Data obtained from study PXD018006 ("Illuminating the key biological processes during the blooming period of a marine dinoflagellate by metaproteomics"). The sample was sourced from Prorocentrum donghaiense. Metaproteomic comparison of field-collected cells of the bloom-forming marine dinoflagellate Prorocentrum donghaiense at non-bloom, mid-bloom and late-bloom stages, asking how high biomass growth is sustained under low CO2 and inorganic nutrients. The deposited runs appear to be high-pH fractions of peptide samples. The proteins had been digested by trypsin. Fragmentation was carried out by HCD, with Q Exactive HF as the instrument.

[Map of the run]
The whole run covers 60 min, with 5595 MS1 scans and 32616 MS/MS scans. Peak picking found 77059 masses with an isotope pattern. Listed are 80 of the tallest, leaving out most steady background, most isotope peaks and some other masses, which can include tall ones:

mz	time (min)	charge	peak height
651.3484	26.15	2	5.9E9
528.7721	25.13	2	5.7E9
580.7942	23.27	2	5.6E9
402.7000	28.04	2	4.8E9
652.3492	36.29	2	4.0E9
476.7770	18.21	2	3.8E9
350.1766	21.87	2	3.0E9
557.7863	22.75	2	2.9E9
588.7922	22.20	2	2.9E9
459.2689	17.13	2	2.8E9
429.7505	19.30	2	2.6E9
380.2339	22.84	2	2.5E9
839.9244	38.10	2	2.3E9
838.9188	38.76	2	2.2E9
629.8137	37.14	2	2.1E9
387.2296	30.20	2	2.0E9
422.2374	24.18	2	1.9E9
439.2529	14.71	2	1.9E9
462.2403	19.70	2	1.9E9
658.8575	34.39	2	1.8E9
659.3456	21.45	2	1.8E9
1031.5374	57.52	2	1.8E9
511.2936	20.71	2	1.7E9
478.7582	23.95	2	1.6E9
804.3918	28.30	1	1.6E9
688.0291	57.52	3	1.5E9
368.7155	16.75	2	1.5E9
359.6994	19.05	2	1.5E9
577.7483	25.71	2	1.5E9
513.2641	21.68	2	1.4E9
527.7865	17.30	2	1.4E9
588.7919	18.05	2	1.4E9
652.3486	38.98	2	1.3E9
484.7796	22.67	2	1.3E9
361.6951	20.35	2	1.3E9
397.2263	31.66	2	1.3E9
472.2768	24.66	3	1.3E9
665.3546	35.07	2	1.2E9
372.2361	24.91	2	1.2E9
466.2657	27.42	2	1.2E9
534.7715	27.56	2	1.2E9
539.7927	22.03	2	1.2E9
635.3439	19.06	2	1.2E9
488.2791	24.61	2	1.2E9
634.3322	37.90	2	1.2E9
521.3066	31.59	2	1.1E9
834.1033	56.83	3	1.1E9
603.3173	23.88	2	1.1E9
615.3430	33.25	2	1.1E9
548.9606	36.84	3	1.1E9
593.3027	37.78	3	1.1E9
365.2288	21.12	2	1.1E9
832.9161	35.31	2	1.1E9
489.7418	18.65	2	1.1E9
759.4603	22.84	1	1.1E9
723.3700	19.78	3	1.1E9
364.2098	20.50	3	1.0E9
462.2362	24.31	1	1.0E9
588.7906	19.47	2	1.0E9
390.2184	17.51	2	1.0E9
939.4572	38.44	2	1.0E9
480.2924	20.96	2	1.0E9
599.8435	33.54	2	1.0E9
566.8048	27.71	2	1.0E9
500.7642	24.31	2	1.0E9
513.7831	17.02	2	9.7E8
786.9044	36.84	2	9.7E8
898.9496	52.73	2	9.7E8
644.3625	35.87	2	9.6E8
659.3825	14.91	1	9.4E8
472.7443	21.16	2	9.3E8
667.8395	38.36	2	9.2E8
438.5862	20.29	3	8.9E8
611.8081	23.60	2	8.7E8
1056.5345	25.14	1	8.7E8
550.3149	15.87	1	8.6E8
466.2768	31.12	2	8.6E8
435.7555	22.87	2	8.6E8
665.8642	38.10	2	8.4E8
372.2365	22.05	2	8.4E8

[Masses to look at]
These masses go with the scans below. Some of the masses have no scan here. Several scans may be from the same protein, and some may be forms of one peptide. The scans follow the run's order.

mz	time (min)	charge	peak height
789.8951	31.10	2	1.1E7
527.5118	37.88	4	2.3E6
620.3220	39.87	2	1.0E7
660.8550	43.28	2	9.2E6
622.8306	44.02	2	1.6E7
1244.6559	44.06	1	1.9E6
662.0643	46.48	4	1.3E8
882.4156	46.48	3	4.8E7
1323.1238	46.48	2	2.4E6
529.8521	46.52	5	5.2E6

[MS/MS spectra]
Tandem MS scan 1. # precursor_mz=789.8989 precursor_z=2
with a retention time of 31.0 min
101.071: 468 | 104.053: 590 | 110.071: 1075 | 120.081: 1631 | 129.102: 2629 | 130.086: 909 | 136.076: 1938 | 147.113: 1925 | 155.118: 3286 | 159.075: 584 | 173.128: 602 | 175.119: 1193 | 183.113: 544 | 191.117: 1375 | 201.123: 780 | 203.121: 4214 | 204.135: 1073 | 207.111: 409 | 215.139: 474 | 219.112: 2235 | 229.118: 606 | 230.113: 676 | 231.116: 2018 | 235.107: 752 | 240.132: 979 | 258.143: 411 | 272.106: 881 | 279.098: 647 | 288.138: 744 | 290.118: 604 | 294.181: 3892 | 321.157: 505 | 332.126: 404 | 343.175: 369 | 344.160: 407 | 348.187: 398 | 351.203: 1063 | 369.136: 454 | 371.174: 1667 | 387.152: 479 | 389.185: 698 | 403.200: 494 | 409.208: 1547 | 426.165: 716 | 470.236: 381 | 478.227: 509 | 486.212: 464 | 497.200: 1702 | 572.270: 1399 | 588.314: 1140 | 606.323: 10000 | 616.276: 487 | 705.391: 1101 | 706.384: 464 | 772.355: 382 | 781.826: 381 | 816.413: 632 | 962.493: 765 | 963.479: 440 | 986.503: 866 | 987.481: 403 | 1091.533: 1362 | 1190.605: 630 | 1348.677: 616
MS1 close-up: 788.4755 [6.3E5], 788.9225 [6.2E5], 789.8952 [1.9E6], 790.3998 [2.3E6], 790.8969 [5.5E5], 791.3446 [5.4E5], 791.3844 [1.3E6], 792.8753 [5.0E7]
Ions assigned: 101.071 imm. Q | 104.053 imm. M | 120.081 imm. F | 129.102 y_1-H2O | 130.086 y_1-NH3 | 147.113 y_1 | 159.075 int(GT) | 173.128 int(TV-CO) | 183.113 int(TV-H2O) | 201.123 int(TV) | 203.121 a_2 | 204.135 y_2 | 229.118 int(VE) | 231.116 b_2 | 258.143 int(GTV) | 272.106 int(MGT-H2O) | 288.138 b_3 | 290.118 int(MGT) | 351.203 y_3 | 371.174 b_4-H2O | 387.152 int(EEQ) | 389.185 b_4 | 403.200 int(PGTF) | 588.314 y_6-H2O | 606.323 y_6 | 705.391 y_7 | 962.493 y_9 | 1091.533 y_10 | 1190.605 y_11 | 1348.677 y_13
Match: VMGTVEEQVPGTFGK
Conf.: near certain
Close rivals: none close
Protein: Uncharacterized protein (PCOR1329_LOCUS10225, A0ABN9QAJ5, Prorocentrum cordatum)

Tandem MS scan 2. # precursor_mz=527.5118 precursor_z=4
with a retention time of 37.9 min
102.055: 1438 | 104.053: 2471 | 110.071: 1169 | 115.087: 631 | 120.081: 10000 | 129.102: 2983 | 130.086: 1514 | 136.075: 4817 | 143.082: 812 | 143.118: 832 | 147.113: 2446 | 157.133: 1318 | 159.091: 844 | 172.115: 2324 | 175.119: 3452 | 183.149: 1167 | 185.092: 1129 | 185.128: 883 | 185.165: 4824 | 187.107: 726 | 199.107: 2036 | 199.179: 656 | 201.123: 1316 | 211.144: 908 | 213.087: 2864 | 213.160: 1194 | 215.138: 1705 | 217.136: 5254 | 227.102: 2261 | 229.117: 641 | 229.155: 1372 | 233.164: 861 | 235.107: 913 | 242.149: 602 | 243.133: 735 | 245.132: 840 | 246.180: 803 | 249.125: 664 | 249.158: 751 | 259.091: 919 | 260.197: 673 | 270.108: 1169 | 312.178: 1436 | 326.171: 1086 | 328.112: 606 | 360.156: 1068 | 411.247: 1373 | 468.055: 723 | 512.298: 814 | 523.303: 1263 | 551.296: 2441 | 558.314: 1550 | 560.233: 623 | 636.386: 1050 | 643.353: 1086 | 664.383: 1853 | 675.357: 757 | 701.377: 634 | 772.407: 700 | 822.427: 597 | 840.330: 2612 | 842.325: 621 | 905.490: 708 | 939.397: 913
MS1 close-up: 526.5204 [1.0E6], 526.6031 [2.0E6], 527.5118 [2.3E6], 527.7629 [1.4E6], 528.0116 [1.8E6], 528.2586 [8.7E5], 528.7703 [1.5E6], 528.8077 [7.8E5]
Ions assigned: 102.055 imm. E | 110.071 imm. H | 120.081 imm. F | 175.119 y_1 | 312.178 y_2 | 411.247 y_3 | 558.314 y_4 | 772.407 y_6
Match: KGFGFITPEDGGEDVFVHR
Conf.: very likely
Close rivals: none close
Protein: CSD domain-containing protein (PCOR1329_LOCUS58015, A0ABN9VID6, Prorocentrum cordatum)

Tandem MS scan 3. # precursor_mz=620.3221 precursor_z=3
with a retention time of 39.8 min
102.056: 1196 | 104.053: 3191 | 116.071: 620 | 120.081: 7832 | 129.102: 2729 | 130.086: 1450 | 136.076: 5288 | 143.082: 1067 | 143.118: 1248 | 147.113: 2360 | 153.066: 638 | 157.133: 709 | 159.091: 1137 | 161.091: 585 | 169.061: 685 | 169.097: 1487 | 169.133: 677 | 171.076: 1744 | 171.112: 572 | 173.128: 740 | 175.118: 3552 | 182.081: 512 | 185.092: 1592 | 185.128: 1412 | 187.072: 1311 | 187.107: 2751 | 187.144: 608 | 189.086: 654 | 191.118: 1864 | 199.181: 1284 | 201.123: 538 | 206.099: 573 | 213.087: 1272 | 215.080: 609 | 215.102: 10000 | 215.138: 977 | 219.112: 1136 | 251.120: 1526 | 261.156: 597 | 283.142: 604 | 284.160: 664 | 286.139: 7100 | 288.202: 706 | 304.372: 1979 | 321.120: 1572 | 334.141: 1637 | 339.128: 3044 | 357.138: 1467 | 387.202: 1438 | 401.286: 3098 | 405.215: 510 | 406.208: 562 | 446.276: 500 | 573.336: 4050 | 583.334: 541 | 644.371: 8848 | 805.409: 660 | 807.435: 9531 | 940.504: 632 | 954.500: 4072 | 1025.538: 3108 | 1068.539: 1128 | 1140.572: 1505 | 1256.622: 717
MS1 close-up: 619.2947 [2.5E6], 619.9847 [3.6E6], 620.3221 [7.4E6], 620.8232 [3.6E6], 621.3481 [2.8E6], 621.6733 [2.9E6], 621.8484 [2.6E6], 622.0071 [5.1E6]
Ions assigned: nothing assigned
Match: no peptide assigned

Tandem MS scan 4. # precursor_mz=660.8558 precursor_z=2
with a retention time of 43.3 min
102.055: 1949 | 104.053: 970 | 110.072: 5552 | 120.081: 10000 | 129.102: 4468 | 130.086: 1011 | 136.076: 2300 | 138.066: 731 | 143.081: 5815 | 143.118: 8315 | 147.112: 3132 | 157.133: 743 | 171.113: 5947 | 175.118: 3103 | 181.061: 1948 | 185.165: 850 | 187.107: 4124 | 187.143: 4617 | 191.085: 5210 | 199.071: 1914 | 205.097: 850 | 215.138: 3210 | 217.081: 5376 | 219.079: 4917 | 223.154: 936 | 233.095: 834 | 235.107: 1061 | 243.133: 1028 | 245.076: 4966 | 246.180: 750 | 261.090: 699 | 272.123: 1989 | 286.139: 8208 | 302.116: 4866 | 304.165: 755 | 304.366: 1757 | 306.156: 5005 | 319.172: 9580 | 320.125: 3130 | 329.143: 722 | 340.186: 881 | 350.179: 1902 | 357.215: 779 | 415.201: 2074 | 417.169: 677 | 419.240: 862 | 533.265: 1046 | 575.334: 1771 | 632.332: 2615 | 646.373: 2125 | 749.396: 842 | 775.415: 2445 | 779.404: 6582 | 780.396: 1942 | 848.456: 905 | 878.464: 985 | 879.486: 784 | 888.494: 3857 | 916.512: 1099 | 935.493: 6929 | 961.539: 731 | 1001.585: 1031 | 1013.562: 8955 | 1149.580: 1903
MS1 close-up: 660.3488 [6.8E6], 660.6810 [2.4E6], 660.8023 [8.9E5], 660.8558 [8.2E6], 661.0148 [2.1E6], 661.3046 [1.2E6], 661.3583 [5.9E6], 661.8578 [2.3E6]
Ions assigned: 120.081 imm. F | 143.118 a_2 | 171.113 b_2 | 175.118 y_1 | 272.123 int(DVG) | 286.139 b_3 | 304.165 int(GVF) | 319.172 y_3 | 417.169 y_4-NH3 | 533.265 y_5 | 632.332 y_6 | 779.404 y_7 | 878.464 y_8 | 935.493 y_9 | 1149.580 y_11
Match: GIDVGVFVVDGSR with an M+1 precursor
Conf.: near certain
Close rivals: none close
Protein: Chaperone DnaJ C-terminal domain-containing protein (PCOR1329_LOCUS61625, A0ABN9VZK7, Prorocentrum cordatum)

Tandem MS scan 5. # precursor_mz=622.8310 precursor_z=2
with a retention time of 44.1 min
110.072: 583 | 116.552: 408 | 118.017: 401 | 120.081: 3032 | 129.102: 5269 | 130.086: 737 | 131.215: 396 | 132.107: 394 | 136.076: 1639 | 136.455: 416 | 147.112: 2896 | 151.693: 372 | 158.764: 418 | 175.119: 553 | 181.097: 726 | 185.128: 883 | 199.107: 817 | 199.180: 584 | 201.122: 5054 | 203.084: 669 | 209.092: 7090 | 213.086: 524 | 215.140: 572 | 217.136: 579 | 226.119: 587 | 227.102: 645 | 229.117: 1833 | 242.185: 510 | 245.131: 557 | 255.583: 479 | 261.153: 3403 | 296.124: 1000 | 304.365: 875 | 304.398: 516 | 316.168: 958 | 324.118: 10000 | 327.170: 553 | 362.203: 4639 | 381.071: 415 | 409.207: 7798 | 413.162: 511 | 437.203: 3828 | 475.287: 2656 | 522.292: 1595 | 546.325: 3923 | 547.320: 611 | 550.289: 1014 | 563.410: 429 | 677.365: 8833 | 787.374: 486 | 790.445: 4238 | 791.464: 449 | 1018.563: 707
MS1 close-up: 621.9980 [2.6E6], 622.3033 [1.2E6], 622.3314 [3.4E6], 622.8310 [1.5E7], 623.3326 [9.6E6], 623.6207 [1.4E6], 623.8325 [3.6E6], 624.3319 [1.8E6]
Ions assigned: 129.102 y_1-H2O | 130.086 y_1-NH3 | 147.112 y_1 | 185.128 int(AL) | 199.107 a_2 | 201.122 int(DL-CO) | 203.084 int(MA) | 209.092 b_2-H2O | 213.086 int(PD) | 215.140 int(LT) | 217.136 int(IM-CO) | 227.102 b_2 | 229.117 int(DL) | 245.131 int(IM) | 261.153 y_2 | 316.168 int(IMA) | 324.118 b_3-H2O | 362.203 y_3 | 437.203 b_4-H2O | 475.287 y_4 | 546.325 y_5 | 550.289 b_5-H2O | 677.365 y_6 | 790.445 y_7 | 1018.563 y_9
Match: EPDLIMALTNK
Conf.: near certain
Close rivals: none close
Protein: UVR domain-containing protein (PCOR1329_LOCUS60565, A0ABN9VRF1, Prorocentrum cordatum)

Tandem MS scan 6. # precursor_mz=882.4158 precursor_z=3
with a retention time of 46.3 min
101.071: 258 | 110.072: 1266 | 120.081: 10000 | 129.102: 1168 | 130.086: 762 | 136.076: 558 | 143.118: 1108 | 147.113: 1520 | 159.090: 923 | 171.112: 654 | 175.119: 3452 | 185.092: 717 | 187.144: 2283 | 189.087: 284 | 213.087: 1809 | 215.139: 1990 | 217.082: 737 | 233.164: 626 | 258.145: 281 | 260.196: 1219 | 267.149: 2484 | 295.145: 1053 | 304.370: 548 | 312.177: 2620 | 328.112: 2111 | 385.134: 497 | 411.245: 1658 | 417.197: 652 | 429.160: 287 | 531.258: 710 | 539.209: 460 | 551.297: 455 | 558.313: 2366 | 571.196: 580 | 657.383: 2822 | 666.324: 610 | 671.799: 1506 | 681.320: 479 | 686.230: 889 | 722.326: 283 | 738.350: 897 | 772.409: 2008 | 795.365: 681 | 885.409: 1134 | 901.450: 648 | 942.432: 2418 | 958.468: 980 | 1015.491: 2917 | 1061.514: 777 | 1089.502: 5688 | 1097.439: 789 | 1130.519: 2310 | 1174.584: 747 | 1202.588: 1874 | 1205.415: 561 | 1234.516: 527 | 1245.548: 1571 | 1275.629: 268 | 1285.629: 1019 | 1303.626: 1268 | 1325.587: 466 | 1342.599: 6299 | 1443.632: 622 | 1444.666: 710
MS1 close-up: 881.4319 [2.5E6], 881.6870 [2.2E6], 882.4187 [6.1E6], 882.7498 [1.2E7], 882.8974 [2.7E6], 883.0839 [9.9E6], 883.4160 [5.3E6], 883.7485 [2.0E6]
Compared with scan 2, this peptide measures about 538.21 Da heavier. The peaks in common include scan 2's y_1, y_2, y_3, y_4 and y_6.
Ions assigned: 110.072 imm. H | 120.081 imm. F | 175.119 y_1 | 187.144 int(IT-CO) | 215.139 int(IT) | 267.149 a_2 | 295.145 b_2 | 312.177 y_2 | 411.245 y_3 | 539.209 b_4 | 558.313 y_4 | 657.383 y_5 | 772.409 y_6 | 901.450 y_7 | 958.468 y_8 | 1015.491 y_9 | 1130.519 y_10
Match: FFEDKGFGFITPEDGGEDVFVHR
Conf.: near certain
Close rivals: none close
Protein: CSD domain-containing protein (PCOR1329_LOCUS58015, A0ABN9VID6, Prorocentrum cordatum)

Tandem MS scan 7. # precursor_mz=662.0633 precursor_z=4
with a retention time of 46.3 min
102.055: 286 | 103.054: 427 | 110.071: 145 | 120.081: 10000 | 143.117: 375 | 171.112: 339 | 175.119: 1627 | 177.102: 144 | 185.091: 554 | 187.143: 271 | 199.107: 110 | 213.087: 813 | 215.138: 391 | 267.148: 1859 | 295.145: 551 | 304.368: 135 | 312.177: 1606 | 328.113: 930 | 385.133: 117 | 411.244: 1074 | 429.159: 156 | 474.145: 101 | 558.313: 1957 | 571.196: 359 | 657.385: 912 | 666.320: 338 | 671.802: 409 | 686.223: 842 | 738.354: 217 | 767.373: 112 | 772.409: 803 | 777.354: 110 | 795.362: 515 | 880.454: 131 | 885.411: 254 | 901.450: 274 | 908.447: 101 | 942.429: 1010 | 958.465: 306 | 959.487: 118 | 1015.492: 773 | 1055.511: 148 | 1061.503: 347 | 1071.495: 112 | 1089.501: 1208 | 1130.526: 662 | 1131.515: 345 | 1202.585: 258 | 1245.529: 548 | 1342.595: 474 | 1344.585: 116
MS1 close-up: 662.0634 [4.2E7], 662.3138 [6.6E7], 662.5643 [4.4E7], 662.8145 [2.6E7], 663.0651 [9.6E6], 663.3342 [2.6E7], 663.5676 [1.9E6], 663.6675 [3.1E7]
The same neutral mass as scan 6, at another charge and at about the same time. Shared peaks include that scan's y_3, y_4, y_5, y_6, y_7, y_8, y_9 and y_10.
Ions assigned: 102.055 imm. E | 110.071 imm. H | 120.081 imm. F | 171.112 int(TP-CO) | 175.119 y_1 | 187.143 int(IT-CO) | 199.107 int(TP) | 215.138 int(IT) | 267.148 a_2 | 295.145 b_2 | 312.177 y_2 | 411.244 y_3 | 558.313 y_4 | 657.385 y_5 | 772.409 y_6 | 777.354 y_14-NH3^2 | 901.450 y_7 | 958.465 y_8 | 1015.492 y_9 | 1130.526 y_10
Match: FFEDKGFGFITPEDGGEDVFVHR
Conf.: near certain
Close rivals: none close
Protein: CSD domain-containing protein (PCOR1329_LOCUS58015, A0ABN9VID6, Prorocentrum cordatum)

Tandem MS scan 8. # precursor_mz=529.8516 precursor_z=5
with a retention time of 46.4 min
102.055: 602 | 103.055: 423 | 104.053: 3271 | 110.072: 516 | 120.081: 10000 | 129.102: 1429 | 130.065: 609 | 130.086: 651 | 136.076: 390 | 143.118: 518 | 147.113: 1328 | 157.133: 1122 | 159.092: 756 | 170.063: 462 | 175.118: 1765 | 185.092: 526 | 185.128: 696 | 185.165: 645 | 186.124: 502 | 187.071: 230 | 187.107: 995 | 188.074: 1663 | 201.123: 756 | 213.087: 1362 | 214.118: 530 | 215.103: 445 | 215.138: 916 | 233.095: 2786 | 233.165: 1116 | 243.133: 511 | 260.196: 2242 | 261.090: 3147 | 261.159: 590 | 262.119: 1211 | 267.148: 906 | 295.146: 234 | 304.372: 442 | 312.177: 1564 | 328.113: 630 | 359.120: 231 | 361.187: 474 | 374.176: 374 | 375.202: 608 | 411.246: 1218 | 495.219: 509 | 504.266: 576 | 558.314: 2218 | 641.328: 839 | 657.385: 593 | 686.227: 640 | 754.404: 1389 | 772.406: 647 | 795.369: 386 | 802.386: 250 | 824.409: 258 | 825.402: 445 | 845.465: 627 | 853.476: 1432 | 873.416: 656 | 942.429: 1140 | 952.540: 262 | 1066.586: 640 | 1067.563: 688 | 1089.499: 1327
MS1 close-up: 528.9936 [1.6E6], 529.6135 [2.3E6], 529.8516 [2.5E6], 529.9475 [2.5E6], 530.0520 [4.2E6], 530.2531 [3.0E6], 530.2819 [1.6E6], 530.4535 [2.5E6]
The same neutral mass as scan 7, in a different charge state and at about the same time. The peaks in common include scan 7's b_2, y_1, y_2, y_3, y_4, y_5 and y_6.
Ions assigned: 102.055 imm. E | 110.072 imm. H | 120.081 imm. F | 175.118 y_1 | 262.119 int(GFG) | 267.148 a_2 | 295.146 b_2 | 312.177 y_2 | 359.120 int(EDGG) | 411.246 y_3 | 558.314 y_4 | 657.385 y_5 | 754.404 y_6-H2O | 772.406 y_6
Match: FFEDKGFGFITPEDGGEDVFVHR
Conf.: very likely
Close rivals: none close
Protein: CSD domain-containing protein (PCOR1329_LOCUS58015, A0ABN9VID6, Prorocentrum cordatum)

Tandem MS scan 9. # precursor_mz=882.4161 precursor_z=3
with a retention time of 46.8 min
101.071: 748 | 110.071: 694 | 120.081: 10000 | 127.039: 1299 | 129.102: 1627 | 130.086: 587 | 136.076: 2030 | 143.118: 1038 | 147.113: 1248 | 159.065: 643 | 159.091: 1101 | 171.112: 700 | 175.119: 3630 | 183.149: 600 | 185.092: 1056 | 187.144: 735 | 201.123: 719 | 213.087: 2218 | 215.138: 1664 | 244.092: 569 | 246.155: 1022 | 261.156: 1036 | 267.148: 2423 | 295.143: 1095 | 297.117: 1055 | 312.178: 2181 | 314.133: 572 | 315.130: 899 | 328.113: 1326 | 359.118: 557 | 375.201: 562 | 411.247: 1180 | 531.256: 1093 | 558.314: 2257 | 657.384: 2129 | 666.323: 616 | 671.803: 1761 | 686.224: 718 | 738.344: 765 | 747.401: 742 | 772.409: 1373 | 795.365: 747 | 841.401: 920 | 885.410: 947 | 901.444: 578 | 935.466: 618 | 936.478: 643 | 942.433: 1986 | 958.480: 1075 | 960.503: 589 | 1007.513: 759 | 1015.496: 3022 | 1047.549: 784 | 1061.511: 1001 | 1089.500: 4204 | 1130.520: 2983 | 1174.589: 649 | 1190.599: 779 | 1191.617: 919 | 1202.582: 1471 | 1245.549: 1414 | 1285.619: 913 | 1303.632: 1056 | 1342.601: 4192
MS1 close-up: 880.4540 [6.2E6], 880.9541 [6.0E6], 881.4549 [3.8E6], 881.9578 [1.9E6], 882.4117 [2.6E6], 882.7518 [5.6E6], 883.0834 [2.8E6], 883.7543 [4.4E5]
Same precursor as scan 6. The peaks in common include that scan's y_3, y_4, y_5, y_6, y_7, y_8, y_9 and y_10.
Ions assigned: 110.071 imm. H | 120.081 imm. F | 175.119 y_1 | 244.092 int(GGE) | 267.148 a_2 | 295.143 b_2 | 312.178 y_2 | 359.118 int(EDGG) | 411.247 y_3 | 558.314 y_4 | 657.384 y_5 | 772.409 y_6 | 901.444 y_7 | 958.480 y_8 | 1015.496 y_9 | 1130.520 y_10
Match: FFEDKGFGFITPEDGGEDVFVHR
Conf.: near certain
Close rivals: none close
Protein: CSD domain-containing protein (PCOR1329_LOCUS58015, A0ABN9VID6, Prorocentrum cordatum)

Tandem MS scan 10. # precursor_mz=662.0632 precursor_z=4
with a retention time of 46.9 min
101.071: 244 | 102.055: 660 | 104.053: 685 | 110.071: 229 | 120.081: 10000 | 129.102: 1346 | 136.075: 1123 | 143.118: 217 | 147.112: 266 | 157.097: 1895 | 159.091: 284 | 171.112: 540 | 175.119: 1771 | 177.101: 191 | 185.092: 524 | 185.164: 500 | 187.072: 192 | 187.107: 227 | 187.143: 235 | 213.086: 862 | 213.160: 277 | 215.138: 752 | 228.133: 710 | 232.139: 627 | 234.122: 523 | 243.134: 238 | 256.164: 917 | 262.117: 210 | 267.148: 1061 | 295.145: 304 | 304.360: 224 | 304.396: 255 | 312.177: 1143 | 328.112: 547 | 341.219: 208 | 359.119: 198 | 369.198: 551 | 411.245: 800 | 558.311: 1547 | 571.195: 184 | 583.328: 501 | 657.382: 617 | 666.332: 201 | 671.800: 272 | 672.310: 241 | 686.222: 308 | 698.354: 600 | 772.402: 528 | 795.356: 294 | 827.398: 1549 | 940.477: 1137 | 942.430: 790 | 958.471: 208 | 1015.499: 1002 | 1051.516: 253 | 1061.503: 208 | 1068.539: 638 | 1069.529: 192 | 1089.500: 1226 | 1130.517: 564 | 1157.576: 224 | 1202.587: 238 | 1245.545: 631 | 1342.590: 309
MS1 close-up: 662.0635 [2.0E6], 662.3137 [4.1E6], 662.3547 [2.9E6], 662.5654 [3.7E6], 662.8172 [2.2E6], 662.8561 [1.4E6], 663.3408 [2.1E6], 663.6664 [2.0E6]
Same precursor as scan 7. The peaks in common include that scan's y_2, y_3, y_4, y_5, y_6, y_8, y_9 and y_10.
Ions assigned: 102.055 imm. E | 110.071 imm. H | 120.081 imm. F | 175.119 y_1 | 187.072 int(GE) | 187.143 int(IT-CO) | 215.138 int(IT) | 262.117 int(GFG) | 267.148 a_2 | 295.145 b_2 | 312.177 y_2 | 359.119 int(EDGG) | 411.245 y_3 | 558.311 y_4 | 657.382 y_5 | 772.402 y_6 | 958.471 y_8 | 1015.499 y_9 | 1130.517 y_10
Match: FFEDKGFGFITPEDGGEDVFVHR
Conf.: very likely
Close rivals: none close
Protein: CSD domain-containing protein (PCOR1329_LOCUS58015, A0ABN9VID6, Prorocentrum cordatum)

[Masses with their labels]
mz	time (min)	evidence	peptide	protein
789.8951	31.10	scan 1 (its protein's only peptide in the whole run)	VMGTVEEQVPGTFGK	Uncharacterized protein (A0ABN9QAJ5) (rests on one peptide)
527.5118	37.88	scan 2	KGFGFITPEDGGEDVFVHR	CSD domain-containing protein (A0ABN9VID6)
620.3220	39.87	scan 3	no label	-
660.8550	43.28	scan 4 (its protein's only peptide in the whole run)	GIDVGVFVVDGSR with an M+1 precursor	Chaperone DnaJ C-terminal domain-containing protein (A0ABN9VZK7) (rests on one peptide)
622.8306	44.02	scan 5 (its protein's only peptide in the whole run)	EPDLIMALTNK	UVR domain-containing protein (A0ABN9VRF1) (rests on one peptide)
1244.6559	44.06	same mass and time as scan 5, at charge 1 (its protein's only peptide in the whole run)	EPDLIMALTNK	UVR domain-containing protein (A0ABN9VRF1) (rests on one peptide)
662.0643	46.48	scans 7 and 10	FFEDKGFGFITPEDGGEDVFVHR	CSD domain-containing protein (A0ABN9VID6)
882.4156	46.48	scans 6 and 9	FFEDKGFGFITPEDGGEDVFVHR	CSD domain-containing protein (A0ABN9VID6)
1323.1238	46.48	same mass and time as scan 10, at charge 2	FFEDKGFGFITPEDGGEDVFVHR	CSD domain-containing protein (A0ABN9VID6)
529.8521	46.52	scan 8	FFEDKGFGFITPEDGGEDVFVHR	CSD domain-containing protein (A0ABN9VID6)

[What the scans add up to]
- Scans 2, 6, 7, 8, 9 and 10: 2 peptides of CSD domain-containing protein (PCOR1329_LOCUS58015, A0ABN9VID6, Prorocentrum cordatum). These scans cover residues 222-244 of its 313 residues.